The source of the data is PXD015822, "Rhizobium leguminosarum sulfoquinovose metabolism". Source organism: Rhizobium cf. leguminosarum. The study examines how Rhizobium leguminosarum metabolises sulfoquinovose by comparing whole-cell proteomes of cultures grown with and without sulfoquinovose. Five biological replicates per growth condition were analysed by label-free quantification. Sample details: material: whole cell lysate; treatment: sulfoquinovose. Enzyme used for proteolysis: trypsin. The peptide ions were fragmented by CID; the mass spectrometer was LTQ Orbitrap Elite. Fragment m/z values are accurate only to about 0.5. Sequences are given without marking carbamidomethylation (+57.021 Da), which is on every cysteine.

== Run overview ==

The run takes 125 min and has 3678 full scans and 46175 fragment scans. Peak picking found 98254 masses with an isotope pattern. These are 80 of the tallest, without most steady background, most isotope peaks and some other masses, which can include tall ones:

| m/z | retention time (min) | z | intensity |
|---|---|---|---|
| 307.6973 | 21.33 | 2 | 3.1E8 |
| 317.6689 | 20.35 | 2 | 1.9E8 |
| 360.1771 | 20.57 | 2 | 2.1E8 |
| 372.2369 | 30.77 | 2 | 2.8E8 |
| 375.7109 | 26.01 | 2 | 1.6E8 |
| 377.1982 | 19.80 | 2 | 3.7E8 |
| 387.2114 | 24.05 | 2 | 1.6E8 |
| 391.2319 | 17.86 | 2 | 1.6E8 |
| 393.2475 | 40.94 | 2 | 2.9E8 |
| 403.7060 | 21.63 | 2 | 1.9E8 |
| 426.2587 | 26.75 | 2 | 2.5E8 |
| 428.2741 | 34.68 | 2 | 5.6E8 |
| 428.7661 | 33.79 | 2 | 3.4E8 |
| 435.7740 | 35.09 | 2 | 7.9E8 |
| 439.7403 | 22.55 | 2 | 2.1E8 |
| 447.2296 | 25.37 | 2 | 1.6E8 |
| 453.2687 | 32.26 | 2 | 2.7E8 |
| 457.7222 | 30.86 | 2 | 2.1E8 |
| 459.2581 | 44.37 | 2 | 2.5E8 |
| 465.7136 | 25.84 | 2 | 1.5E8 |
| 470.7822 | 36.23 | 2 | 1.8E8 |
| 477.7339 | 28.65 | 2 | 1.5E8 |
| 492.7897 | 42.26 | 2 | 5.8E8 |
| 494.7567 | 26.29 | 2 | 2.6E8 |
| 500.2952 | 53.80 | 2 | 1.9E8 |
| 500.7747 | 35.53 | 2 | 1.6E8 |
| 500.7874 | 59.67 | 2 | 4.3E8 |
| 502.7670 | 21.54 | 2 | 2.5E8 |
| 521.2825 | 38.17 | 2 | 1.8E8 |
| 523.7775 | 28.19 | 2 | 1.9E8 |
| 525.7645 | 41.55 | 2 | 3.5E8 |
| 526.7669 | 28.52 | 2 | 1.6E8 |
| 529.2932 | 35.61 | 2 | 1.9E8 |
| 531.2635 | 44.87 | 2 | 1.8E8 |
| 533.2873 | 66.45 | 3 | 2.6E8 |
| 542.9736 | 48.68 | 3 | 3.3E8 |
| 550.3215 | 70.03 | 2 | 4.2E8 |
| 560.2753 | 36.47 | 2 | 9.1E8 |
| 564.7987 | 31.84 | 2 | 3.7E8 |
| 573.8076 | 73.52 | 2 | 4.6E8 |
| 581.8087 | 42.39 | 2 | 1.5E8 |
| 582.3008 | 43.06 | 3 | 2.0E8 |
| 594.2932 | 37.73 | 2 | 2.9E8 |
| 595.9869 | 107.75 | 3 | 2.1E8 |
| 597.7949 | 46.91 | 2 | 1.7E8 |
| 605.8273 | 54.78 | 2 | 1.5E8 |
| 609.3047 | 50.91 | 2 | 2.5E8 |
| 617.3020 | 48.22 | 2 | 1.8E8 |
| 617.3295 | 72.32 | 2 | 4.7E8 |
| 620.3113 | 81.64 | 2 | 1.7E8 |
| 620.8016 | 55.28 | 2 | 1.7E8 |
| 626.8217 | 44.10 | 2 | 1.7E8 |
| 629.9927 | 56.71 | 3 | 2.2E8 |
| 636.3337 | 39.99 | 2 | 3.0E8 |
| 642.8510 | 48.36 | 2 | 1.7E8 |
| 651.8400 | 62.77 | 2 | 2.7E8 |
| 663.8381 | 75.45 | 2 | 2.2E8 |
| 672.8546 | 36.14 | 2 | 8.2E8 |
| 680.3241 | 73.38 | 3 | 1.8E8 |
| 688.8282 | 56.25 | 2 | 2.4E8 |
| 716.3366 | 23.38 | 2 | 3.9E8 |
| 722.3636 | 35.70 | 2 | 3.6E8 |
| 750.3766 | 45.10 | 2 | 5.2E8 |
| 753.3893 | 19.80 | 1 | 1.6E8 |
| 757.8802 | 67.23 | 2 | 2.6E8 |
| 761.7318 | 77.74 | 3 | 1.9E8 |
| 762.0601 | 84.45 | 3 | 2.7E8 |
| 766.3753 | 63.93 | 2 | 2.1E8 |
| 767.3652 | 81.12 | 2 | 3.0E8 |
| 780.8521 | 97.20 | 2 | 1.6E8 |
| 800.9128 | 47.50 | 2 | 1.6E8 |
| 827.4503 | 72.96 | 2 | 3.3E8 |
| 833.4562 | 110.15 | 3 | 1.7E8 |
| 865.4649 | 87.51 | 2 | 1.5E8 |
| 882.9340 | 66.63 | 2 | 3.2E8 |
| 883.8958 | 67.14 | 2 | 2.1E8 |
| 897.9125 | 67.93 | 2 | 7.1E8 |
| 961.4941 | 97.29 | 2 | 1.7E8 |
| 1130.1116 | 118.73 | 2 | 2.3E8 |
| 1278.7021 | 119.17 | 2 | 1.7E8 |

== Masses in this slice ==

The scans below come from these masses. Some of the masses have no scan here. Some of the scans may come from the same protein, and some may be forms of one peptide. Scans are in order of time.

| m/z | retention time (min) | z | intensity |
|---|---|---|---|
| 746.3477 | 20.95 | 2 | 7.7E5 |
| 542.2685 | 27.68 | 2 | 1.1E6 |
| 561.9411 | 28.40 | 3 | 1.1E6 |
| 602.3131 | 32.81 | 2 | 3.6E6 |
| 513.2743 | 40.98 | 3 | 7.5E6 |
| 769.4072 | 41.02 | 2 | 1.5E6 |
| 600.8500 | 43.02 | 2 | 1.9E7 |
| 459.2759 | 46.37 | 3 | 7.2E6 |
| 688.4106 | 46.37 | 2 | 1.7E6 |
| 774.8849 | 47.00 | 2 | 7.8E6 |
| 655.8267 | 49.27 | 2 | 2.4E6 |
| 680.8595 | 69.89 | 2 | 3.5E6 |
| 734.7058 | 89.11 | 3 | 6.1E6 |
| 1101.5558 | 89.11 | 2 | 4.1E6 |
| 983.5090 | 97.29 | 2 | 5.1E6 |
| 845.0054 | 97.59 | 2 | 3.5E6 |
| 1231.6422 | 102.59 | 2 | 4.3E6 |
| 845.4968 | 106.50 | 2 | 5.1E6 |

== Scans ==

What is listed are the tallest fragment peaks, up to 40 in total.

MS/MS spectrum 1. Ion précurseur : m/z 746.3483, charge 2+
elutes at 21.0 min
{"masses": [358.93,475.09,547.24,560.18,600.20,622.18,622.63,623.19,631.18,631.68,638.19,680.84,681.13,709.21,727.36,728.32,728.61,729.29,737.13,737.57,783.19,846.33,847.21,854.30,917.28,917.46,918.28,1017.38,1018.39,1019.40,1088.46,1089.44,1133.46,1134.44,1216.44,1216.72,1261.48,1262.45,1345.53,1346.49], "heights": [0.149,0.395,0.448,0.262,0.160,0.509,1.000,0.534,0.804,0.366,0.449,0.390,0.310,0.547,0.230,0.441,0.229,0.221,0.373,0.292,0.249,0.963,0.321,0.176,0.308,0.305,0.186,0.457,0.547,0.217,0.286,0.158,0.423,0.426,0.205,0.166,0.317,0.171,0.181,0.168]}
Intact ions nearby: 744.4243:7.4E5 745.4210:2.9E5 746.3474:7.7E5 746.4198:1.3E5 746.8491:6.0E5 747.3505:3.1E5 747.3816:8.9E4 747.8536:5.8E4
Explained peaks: 475.09 y4, 638.19 y5 +Y, 709.21 y6 +A, 846.33 y7 +H, 917.28 y8 +A, 1018.39 y9 +T, 1133.46 y10 +D, 1261.48 y11 +Q, 631.18 y11^2, 680.84 y12^2 +V, 358.93 b3 +MVQ, 783.19 b7, 854.30 b8 +A, 1017.38 b9 +Y, 1088.46 b10 +A, 1216.44 b11 +Q, 1345.53 b12 +E, 737.13 prec-H2O^2, 847.21 y7 isotope, 1019.40 y9 isotope, 1089.44 b10 isotope, 1262.45 y11 isotope, 1346.49 b12 isotope
Likeliest peptide: MVQDTAHAYAQEK 99%
Protein: glutaryl-CoA dehydrogenase (ETF) (A4U53_00195, A0A179BUT8, Rhizobium leguminosarum)

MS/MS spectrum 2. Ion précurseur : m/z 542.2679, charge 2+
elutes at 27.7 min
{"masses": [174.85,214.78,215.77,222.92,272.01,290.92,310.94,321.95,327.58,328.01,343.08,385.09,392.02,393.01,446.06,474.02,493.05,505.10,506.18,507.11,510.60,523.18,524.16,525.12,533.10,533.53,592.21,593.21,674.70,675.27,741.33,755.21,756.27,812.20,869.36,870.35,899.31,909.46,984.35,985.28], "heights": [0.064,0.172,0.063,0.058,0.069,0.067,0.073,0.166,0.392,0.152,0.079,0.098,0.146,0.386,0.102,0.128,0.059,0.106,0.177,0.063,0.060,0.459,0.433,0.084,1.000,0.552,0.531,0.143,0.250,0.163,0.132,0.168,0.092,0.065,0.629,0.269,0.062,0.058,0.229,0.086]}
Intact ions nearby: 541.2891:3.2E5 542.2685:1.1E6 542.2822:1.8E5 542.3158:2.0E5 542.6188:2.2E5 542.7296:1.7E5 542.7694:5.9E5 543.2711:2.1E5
Explained peaks: 290.92 y3 +GSK, 392.02 y4 +T, 505.10 y5 +L, 592.21 y6 +S, 755.21 y7 +Y, 812.20 y8 +G, 869.36 y9 +G, 984.35 y10 +D, 493.05 y10^2, 272.01 b3 +VDG, 310.94 b4-H2O, 474.02 b5-H2O, 533.10 prec-H2O^2, 593.21 y6 isotope, 756.27 y7 isotope, 870.35 y9 isotope, 985.28 y10 isotope
Likeliest peptide: VDGGYSLTGSK 99%
Protein: glutaryl-CoA dehydrogenase (ETF) (A4U53_00195, A0A179BUT8, Rhizobium leguminosarum)

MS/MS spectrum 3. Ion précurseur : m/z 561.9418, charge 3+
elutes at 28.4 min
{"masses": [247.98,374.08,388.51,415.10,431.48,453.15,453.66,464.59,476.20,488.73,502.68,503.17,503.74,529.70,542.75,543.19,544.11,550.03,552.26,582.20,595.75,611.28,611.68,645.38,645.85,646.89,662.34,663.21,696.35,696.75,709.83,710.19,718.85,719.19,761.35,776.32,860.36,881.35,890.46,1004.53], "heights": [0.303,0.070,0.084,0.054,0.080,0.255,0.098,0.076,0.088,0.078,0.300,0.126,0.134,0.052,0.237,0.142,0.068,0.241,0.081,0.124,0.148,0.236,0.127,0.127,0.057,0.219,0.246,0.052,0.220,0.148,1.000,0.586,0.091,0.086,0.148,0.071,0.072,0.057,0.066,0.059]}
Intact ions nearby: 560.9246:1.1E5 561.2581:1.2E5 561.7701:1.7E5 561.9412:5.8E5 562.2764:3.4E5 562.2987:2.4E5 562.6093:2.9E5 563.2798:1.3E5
Explained peaks: 247.98 y2 +TK, 476.20 y4 +VE, 662.34 y5 +W, 761.35 y6 +V, 890.46 y7 +E, 542.75 y9^2 +GH, 611.28 y10^2 +H, 646.89 y11^2 +A, 696.35 y12^2 +V, 464.59 y12^3, 718.85 b12^2, 374.08 b3-H2O, 582.20 b5-H2O, 776.32 b7-H2O, 453.15 b8-H2O^2, 1004.53 b9-H2O, 502.68 b9-H2O^2, 595.75 b10-H2O^2, 709.83 b12-H2O^2, 645.38 b11-H2O^2 or y5-NH3, 663.21 y5 isotope
Likeliest peptide: EYVAHGHEVWVETK 99%
Protein: Alanine dehydrogenase (A4U53_09435, A0A179BA58, Rhizobium leguminosarum)

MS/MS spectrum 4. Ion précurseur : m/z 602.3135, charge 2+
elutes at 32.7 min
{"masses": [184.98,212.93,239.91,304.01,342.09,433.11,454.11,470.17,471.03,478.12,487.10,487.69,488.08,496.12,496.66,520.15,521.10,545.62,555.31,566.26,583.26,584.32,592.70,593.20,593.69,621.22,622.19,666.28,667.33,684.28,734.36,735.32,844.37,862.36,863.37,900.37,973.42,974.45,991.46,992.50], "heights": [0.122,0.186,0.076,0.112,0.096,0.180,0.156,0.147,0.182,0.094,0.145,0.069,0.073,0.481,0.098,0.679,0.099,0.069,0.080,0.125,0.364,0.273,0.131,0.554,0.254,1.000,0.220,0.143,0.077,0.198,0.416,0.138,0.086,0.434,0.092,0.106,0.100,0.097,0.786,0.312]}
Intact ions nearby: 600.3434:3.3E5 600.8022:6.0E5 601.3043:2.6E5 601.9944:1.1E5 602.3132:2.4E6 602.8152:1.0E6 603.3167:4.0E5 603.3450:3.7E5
Explained peaks: 304.01 y2 +ER, 433.11 y3 +E, 520.15 y4 +S, 621.22 y5 +T, 734.36 y6 +L, 862.36 y7 +Q, 991.46 y8 +E, 496.12 y8^2, 545.62 y9^2 +V, 342.09 b3 +LVE, 470.17 b4 +Q, 583.26 b5 +L, 684.28 b6 +T, 900.37 b8 +SE, 844.37 y7-H2O, 973.42 y8-H2O, 566.26 b5-NH3, 666.28 b6-H2O, 184.98 a2, 555.31 a5, 593.20 prec-H2O^2, 521.10 y4 isotope, 622.19 y5 isotope, 735.32 y6 isotope, 863.37 y7 isotope, 992.50 y8 isotope
Likeliest peptide: LVEQLTSEER 99%
Protein: glutaryl-CoA dehydrogenase (ETF) (A4U53_00195, A0A179BUT8, Rhizobium leguminosarum)

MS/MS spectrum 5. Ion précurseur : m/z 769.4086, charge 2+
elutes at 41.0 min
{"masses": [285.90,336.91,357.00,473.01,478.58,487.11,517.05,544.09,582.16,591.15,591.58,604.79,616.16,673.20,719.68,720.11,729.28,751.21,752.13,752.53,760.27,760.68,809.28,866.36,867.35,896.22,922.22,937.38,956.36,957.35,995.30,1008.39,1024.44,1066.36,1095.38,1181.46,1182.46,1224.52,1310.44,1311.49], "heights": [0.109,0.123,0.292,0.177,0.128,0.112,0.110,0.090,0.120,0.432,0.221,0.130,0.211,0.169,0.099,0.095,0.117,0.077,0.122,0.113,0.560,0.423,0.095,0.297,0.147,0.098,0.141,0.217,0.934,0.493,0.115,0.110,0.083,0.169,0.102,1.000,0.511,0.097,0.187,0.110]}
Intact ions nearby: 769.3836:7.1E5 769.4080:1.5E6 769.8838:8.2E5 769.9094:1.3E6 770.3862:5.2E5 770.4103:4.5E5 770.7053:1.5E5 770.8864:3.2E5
Explained peaks: 487.11 y4, 673.20 y5 +W, 956.36 y8 +PGE, 478.58 y8^2, 1181.46 y10 +PQ, 591.15 y10^2, 1310.44 y11 +E, 719.68 y12^2 +K, 357.00 b3 +VKE, 582.16 b5 +PQ, 1066.36 y9-H2O, 760.27 prec-H2O^2, 957.35 y8 isotope, 1182.46 y10 isotope, 1311.49 y11 isotope
Likeliest peptide: VKEPQPGEWAQLR 99%
Protein: Alanine dehydrogenase (A4U53_09435, A0A179BA58, Rhizobium leguminosarum)

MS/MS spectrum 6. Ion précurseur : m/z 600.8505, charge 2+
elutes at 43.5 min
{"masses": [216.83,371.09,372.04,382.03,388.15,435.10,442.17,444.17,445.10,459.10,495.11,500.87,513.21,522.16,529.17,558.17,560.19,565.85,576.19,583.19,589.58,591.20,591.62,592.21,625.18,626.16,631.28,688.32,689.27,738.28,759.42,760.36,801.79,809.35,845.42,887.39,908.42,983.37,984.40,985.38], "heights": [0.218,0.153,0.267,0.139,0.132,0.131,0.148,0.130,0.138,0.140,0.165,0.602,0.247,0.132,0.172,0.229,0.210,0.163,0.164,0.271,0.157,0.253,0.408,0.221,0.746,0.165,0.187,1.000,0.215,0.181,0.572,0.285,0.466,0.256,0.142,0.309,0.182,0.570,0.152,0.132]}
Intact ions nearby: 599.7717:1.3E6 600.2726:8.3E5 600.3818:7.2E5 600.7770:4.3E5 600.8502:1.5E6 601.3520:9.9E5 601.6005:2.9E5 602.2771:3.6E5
Explained peaks: 388.15 y3 +LQK, 459.10 y4 +A, 560.19 y5 +T, 631.28 y6 +A, 688.32 y7 +G, 759.42 y8 +A, 887.39 y9 +Q, 444.17 y9^2, 500.87 y10^2 +I, 442.17 b4, 513.21 b5 +A, 908.42 b10-H2O, 371.09 y3-NH3 or y8-H2O^2, 591.62 prec-H2O^2, 689.27 y7 isotope, 760.36 y8 isotope
Likeliest peptide: LSIQAGATALQK 99%
Protein: Alanine dehydrogenase (A4U53_09435, A0A179BA58, Rhizobium leguminosarum)

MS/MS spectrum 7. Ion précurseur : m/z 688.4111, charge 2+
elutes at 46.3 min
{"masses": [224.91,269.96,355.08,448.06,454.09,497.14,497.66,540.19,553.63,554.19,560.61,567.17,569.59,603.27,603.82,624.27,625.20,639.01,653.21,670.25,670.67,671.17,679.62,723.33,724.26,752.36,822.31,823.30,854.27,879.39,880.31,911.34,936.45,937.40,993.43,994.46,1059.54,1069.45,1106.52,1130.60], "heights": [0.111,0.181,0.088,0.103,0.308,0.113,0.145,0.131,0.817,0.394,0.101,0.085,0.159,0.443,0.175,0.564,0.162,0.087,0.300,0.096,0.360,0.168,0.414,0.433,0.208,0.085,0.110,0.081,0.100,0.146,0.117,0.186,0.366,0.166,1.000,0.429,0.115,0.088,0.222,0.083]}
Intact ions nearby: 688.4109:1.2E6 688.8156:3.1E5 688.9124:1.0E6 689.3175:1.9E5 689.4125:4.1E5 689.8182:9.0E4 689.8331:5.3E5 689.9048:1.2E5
Explained peaks: 454.09 y4, 567.17 y5 +L, 624.27 y6 +G, 723.33 y7 +V, 822.31 y8 +V, 879.39 y9 +G, 936.45 y10 +G, 993.43 y11 +G, 497.66 y11^2, 1106.52 y12 +I, 553.63 y12^2, 603.27 y13^2 +V, 639.01 y14^2 +A, 269.96 b3 +VAV, 554.19 b7, 653.21 b8 +V, 752.36 b9 +V, 1059.54 b12 +GLH, 1130.60 b13 +A, 355.08 a4, 679.62 prec-H2O^2, 625.20 y6 isotope, 724.26 y7 isotope, 937.40 y10 isotope, 994.46 y11 isotope
Likeliest peptide: VAVIGGGVVGLHAAR 99%
Protein: Alanine dehydrogenase (A4U53_09435, A0A179BA58, Rhizobium leguminosarum)

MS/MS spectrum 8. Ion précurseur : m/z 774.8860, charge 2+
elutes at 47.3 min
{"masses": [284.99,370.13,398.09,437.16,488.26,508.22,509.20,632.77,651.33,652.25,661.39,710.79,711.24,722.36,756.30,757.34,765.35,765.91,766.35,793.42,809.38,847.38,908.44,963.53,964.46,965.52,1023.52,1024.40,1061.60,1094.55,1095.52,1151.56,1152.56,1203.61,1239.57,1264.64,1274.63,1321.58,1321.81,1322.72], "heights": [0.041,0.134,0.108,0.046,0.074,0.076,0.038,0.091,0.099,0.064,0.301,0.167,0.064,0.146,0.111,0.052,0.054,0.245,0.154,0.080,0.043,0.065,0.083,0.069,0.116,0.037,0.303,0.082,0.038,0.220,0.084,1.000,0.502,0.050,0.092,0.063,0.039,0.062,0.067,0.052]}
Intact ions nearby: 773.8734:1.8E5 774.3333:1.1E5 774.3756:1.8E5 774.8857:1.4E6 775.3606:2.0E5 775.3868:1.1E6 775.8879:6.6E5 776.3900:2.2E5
Explained peaks: 488.26 y6, 651.33 y7 +Y, 722.36 y8 +A, 793.42 y9 +A, 908.44 y10 +D, 1023.52 y11 +D, 1094.55 y12 +A, 1151.56 y13 +G, 1264.64 y14 +I, 632.77 y14^2, 1321.58 y15 +G, 661.39 y15^2, 710.79 y16^2 +V, 398.09 b5, 756.30 b9, 1061.60 b12 +AAY, 1203.61 b14 +AA, 1274.63 b15 +A, 437.16 b6-H2O, 508.22 b7-H2O, 809.38 b10-H2O, 370.13 a5, 765.91 prec-H2O^2, 757.34 b9 isotope, 1024.40 y11 isotope, 1095.52 y12 isotope, 1152.56 y13 isotope
Likeliest peptide: AGVGIGADDAAYAAAGAK 99%
Protein: Alanine dehydrogenase (A4U53_09435, A0A179BA58, Rhizobium leguminosarum)

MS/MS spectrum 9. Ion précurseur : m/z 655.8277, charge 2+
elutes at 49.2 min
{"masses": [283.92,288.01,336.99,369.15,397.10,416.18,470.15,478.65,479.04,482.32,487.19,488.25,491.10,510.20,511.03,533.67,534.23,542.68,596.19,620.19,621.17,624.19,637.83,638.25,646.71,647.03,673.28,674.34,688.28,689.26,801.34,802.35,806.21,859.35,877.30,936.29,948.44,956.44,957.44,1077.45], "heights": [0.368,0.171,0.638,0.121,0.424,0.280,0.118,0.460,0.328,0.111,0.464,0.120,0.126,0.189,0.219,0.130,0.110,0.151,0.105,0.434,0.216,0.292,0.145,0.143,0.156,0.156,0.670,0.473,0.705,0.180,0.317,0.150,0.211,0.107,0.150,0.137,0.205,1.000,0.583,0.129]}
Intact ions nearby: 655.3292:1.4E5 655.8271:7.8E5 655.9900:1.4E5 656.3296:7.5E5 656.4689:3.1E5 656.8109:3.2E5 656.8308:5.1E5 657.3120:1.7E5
Against scan 5, the neutral mass is about 227.16 Da lighter. The peaks in common include that scan's y4, y5, y8 and y8^2.
Explained peaks: 288.01 y2 +LR, 416.18 y3 +Q, 487.19 y4 +A, 673.28 y5 +W, 802.35 y6 +E, 859.35 y7 +G, 956.44 y8 +P, 478.65 y8^2, 542.68 y9^2 +Q, 638.25 b6, 470.15 y4-NH3, 491.10 b5-H2O, 620.19 b6-H2O, 806.21 b7-H2O, 877.30 b8-H2O, 336.99 b3-H2O or y5^2, 646.71 prec-H2O^2, 488.25 y4 isotope, 957.44 y8 isotope
Likeliest peptide: EPQPGEWAQLR 99%
Protein: Alanine dehydrogenase (A4U53_09435, A0A179BA58, Rhizobium leguminosarum)

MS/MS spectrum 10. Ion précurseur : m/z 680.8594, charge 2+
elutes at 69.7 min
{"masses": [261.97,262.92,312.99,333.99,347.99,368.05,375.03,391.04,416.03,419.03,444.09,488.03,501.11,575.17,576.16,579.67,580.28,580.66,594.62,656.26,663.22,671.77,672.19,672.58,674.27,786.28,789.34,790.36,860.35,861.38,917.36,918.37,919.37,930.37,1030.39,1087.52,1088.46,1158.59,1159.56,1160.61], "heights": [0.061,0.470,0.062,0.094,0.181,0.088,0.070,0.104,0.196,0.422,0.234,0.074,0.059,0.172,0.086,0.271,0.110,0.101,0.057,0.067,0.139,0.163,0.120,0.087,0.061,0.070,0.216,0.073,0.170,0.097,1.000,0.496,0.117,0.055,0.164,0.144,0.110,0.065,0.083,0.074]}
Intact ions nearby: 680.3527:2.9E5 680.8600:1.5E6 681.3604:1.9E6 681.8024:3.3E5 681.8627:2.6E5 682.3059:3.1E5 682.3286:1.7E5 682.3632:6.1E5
Explained peaks: 261.97 y2 +DK, 375.03 y3 +L, 575.17 y5 +SI, 674.27 y6 +V, 789.34 y7 +D, 860.35 y8 +A, 917.36 y9 +G, 1030.39 y10 +L, 1087.52 y11 +G, 1158.59 y12 +A, 579.67 y12^2, 444.09 b5, 501.11 b6 +G, 786.28 b9 +ADV, 656.26 y6-H2O, 312.99 b4-H2O, 416.03 a5, 671.77 prec-H2O^2, 576.16 y5 isotope, 790.36 y7 isotope, 861.38 y8 isotope, 918.37 y9 isotope, 1088.46 y11 isotope
Likeliest peptide: MAAGLGADVSILDK 99%
Protein: Alanine dehydrogenase (A4U53_09435, A0A179BA58, Rhizobium leguminosarum)

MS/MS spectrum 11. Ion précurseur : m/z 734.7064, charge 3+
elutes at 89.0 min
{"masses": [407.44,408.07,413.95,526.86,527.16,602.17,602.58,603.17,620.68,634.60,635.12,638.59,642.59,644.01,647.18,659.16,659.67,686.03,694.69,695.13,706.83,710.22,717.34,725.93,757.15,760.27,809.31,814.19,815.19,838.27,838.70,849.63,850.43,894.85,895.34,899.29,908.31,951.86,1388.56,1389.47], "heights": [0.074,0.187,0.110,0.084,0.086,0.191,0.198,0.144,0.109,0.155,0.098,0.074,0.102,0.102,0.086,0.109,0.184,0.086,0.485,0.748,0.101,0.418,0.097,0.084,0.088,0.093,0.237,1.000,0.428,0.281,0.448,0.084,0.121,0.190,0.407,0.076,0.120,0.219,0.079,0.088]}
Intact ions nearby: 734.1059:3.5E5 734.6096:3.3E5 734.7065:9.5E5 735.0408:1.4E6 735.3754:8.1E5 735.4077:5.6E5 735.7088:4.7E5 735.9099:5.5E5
Explained peaks: 602.17 y5, 717.34 y6 +D, 814.19 y7 +P, 407.44 y7^2, 706.83 y12^2, 757.15 y13^2 +T, 838.70 y14^2 +Y, 895.34 y15^2 +L, 951.86 y16^2 +L, 634.60 y16^3, 413.95 b4, 527.16 b5 +L, 602.58 b10^2, 659.67 b11^2 +L, 1388.56 b12 +A, 695.13 b12^2, 849.63 b15^2 +PDP, 815.19 y7 isotope
Likeliest peptide: DGQLLYTYLHLAPDPEQTK 99%
Protein: Alanine dehydrogenase (A4U53_09435, A0A179BA58, Rhizobium leguminosarum)

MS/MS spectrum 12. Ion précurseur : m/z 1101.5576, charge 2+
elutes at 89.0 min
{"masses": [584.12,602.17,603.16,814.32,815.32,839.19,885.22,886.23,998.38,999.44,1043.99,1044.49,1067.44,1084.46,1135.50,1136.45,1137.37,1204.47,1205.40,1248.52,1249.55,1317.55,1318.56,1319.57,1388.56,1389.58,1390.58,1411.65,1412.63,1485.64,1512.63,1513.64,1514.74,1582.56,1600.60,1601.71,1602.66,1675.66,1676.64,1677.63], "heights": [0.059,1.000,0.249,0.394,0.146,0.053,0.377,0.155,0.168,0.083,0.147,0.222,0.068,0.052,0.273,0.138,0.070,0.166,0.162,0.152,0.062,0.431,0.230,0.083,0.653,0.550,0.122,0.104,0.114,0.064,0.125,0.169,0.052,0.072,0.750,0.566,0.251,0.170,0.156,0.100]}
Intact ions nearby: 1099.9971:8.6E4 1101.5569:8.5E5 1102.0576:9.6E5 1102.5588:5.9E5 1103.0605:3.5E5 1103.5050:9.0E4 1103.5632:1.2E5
The same neutral mass as scan 11, in a different charge state and at about the same time. The peaks in common include that scan's b12, y5 and y7.
Explained peaks: 602.17 y5, 814.32 y7 +PD, 885.22 y8 +A, 998.38 y9 +L, 1135.50 y10 +H, 1248.52 y11 +L, 1411.65 y12 +Y, 1512.63 y13 +T, 1675.66 y14 +Y, 1044.49 y18^2, 1067.44 b9, 1204.47 b10 +H, 1317.55 b11 +L, 1388.56 b12 +A, 1485.64 b13 +P, 1600.60 b14 +D, 584.12 y5-H2O, 1582.56 b14-H2O, 603.16 y5 isotope, 815.32 y7 isotope, 886.23 y8 isotope, 999.44 y9 isotope, 1136.45 y10 isotope, 1249.55 y11 isotope, 1318.56 b11 isotope, 1389.58 b12 isotope, 1412.63 y12 isotope, 1601.71 b14 isotope, 1676.64 y14 isotope
Likeliest peptide: DGQLLYTYLHLAPDPEQTK 99%
Protein: Alanine dehydrogenase (A4U53_09435, A0A179BA58, Rhizobium leguminosarum)

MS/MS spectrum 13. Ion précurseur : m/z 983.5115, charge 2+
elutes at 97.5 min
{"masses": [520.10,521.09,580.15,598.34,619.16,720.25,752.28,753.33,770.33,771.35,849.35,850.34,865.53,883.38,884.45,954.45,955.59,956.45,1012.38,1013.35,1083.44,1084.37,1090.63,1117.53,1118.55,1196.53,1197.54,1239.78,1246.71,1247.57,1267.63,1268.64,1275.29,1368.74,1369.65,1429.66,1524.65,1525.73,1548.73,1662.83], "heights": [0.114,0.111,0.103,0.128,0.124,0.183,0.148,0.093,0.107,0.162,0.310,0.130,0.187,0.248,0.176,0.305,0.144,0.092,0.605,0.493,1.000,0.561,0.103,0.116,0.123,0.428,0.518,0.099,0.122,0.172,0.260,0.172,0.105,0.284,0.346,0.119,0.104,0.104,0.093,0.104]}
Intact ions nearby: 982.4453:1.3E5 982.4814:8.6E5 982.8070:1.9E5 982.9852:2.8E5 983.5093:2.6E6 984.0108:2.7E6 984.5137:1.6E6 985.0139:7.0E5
Explained peaks: 520.10 y4, 619.16 y5 +V, 720.25 y6 +T, 849.35 y7 +E, 1012.38 y8 +Y, 1083.44 y9 +A, 1196.53 y10 +I, 1267.63 y11 +A, 1368.74 y12 +T, 1524.65 y14 +GV, 598.34 b7, 770.33 b9 +TA, 883.38 b10 +I, 954.45 b11 +A, 1117.53 b12 +Y, 1246.71 b13 +E, 1662.83 b17, 580.15 b7-H2O, 752.28 b9-H2O, 865.53 b10-H2O, 753.33 b9-H2O isotope, 850.34 y7 isotope, 884.45 b10 isotope, 955.59 b11 isotope, 1013.35 y8 isotope, 1084.37 y9 isotope, 1268.64 y11 isotope, 1525.73 y14 isotope
Likeliest peptide: GLIASGVTAIAYETVTDER 50%; else GLLASGVTAIAYETVTDER 50%
Leucine and isoleucine cannot be told apart here.
Protein: Alanine dehydrogenase (A4U53_09435, A0A179BA58, Rhizobium leguminosarum)

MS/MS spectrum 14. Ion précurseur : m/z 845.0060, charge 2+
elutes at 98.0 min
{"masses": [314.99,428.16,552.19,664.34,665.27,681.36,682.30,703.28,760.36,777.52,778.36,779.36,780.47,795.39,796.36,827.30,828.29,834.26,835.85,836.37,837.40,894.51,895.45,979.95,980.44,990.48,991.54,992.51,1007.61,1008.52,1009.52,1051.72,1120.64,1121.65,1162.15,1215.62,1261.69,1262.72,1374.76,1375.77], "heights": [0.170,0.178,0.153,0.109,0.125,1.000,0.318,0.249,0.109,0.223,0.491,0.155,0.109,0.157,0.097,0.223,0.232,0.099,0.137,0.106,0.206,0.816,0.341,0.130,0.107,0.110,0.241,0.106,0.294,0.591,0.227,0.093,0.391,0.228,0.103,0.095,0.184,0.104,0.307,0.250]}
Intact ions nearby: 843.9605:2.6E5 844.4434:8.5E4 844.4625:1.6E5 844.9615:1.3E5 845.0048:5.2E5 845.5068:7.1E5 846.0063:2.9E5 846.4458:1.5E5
Explained peaks: 314.99 y3 +PAK, 428.16 y4 +L, 681.36 y7 +PGV, 780.47 y8 +V, 837.40 y9 +G, 894.51 y10 +G, 1007.61 y11 +L, 1120.64 y12 +L, 795.39 b9, 1008.52 b12 +GGV, 1261.69 b15 +PGV, 1374.76 b16 +L, 552.19 b7-NH3, 665.27 b8-NH3, 778.36 b9-NH3, 990.48 b12-H2O, 991.54 b12-NH3, 664.34 b8-H2O or y7-NH3, 835.85 prec-H2O^2, 779.36 b9-NH3 isotope, 796.36 b9 isotope, 895.45 y10 isotope, 992.51 b12-NH3 isotope, 1009.52 b12 isotope, 1121.65 y12 isotope, 1262.72 b15 isotope, 1375.77 b16 isotope
Likeliest peptide: ANGGLGVLLGGVPGVLPAK 90%
Protein: Alanine dehydrogenase (A4U53_09435, A0A179BA58, Rhizobium leguminosarum)

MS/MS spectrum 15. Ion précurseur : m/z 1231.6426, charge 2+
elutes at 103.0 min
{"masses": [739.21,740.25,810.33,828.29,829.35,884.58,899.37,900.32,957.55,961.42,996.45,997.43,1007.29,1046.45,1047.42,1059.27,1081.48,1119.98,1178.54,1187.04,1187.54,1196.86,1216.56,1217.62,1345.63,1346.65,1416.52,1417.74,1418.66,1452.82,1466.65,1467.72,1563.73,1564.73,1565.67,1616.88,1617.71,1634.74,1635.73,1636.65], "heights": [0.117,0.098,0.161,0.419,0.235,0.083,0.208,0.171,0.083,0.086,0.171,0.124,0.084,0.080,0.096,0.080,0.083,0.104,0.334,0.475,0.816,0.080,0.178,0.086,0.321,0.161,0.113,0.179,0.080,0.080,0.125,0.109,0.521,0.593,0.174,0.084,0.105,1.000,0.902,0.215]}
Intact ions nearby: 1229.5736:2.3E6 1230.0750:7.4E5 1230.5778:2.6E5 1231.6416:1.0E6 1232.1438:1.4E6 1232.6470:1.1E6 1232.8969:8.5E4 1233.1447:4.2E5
Explained peaks: 828.29 y8, 899.37 y9 +A, 1046.45 y10 +F, 1466.65 y14, 1081.48 y21^2, 996.45 b10, 1216.56 b12 +GY, 1345.63 b13 +E, 1416.52 b14 +A, 1563.73 b15 +F, 1634.74 b16 +A, 1187.54 b23^2, 810.33 y8-H2O, 1617.71 b16-NH3, 829.35 y8 isotope, 997.43 b10 isotope, 1217.62 b12 isotope, 1346.65 b13 isotope, 1467.72 y14 isotope, 1564.73 b15 isotope, 1635.73 b16 isotope
Likeliest peptide: ITSKPVADALGYEAFAPESVLNVA 90%
Protein: Alanine dehydrogenase (A4U53_09435, A0A179BA58, Rhizobium leguminosarum)

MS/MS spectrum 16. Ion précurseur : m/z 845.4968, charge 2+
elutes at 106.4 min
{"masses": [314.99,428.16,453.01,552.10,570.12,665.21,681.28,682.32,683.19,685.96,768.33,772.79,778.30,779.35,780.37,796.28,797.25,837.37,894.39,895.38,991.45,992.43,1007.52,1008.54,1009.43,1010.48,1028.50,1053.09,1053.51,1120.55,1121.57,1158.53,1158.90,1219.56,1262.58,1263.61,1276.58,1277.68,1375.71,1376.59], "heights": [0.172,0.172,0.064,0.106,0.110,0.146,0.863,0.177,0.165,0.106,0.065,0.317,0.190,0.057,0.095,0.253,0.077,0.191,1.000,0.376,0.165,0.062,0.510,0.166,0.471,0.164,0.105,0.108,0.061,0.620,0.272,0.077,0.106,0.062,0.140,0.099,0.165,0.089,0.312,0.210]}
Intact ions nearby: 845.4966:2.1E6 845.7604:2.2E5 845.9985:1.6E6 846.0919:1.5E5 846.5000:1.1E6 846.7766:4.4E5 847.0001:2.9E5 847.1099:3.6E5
Compared with scan 14, the neutral mass is about 0.98 Da heavier. Shared peaks include scan 14's y3, y4, y7, y8, y9, y10, y11 and y12.
Explained peaks: 314.99 y3 +PAK, 428.16 y4 +L, 681.28 y7 +PGV, 780.37 y8 +V, 837.37 y9 +G, 894.39 y10 +G, 1007.52 y11 +L, 1120.55 y12 +L, 1219.56 y13 +V, 1276.58 y14 +G, 570.12 b7, 683.19 b8 +L, 796.28 b9 +L, 1009.43 b12 +GGV, 1262.58 b15 +PGV, 1375.71 b16 +L, 453.01 b6-H2O, 552.10 b7-H2O, 665.21 b8-H2O, 778.30 b9-H2O, 991.45 b12-H2O, 768.33 a9, 682.32 y7 isotope, 797.25 b9 isotope, 895.38 y10 isotope, 1008.54 y11 isotope, 1010.48 b12 isotope, 1121.57 y12 isotope, 1263.61 b15 isotope, 1277.68 y14 isotope, 1376.59 b16 isotope
Likeliest peptide: AN(deam)GGLGVLLGGVPGVLPAK 90%
Protein: Alanine dehydrogenase (A4U53_09435, A0A179BA58, Rhizobium leguminosarum)

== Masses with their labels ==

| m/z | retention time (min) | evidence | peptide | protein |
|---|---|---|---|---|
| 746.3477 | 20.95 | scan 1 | MVQDTAHAYAQEK | glutaryl-CoA dehydrogenase (ETF) (A0A179BUT8) |
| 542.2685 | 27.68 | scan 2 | VDGGYSLTGSK | glutaryl-CoA dehydrogenase (ETF) (A0A179BUT8) |
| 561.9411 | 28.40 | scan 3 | EYVAHGHEVWVETK | Alanine dehydrogenase (A0A179BA58) |
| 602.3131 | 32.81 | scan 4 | LVEQLTSEER | glutaryl-CoA dehydrogenase (ETF) (A0A179BUT8) |
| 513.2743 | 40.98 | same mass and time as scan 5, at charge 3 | VKEPQPGEWAQLR | Alanine dehydrogenase (A0A179BA58) |
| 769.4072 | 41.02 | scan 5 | VKEPQPGEWAQLR | Alanine dehydrogenase (A0A179BA58) |
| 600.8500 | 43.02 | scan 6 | LSIQAGATALQK | Alanine dehydrogenase (A0A179BA58) |
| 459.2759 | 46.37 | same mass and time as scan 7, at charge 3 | VAVIGGGVVGLHAAR | Alanine dehydrogenase (A0A179BA58) |
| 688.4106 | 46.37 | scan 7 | VAVIGGGVVGLHAAR | Alanine dehydrogenase (A0A179BA58) |
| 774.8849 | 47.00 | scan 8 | AGVGIGADDAAYAAAGAK | Alanine dehydrogenase (A0A179BA58) |
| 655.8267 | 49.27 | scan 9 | EPQPGEWAQLR | Alanine dehydrogenase (A0A179BA58) |
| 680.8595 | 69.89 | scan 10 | MAAGLGADVSILDK | Alanine dehydrogenase (A0A179BA58) |
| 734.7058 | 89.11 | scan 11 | DGQLLYTYLHLAPDPEQTK | Alanine dehydrogenase (A0A179BA58) |
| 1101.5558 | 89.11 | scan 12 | DGQLLYTYLHLAPDPEQTK | Alanine dehydrogenase (A0A179BA58) |
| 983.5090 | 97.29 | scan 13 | GLIASGVTAIAYETVTDER (I or L uncertain) | Alanine dehydrogenase (A0A179BA58) |
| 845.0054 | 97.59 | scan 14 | ANGGLGVLLGGVPGVLPAK | Alanine dehydrogenase (A0A179BA58) |
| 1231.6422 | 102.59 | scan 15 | ITSKPVADALGYEAFAPESVLNVA | Alanine dehydrogenase (A0A179BA58) |
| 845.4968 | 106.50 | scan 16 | AN(deam)GGLGVLLGGVPGVLPAK | Alanine dehydrogenase (A0A179BA58) |

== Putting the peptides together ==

- Scans 1, 2 and 4: 3 peptides of glutaryl-CoA dehydrogenase (ETF) (A4U53_00195, A0A179BUT8, Rhizobium leguminosarum). These scans cover residues 16-38 and 159-169 of its 395 residues.
- Scans 3, 5, 6, 7, 8, 9, 10, 11, 12, 13, 14, 15 and 16: 11 peptides of Alanine dehydrogenase (A4U53_09435, A0A179BA58, Rhizobium leguminosarum). These scans cover residues 25-56, 74-124, 140-199 and 349-372 of its 372 residues.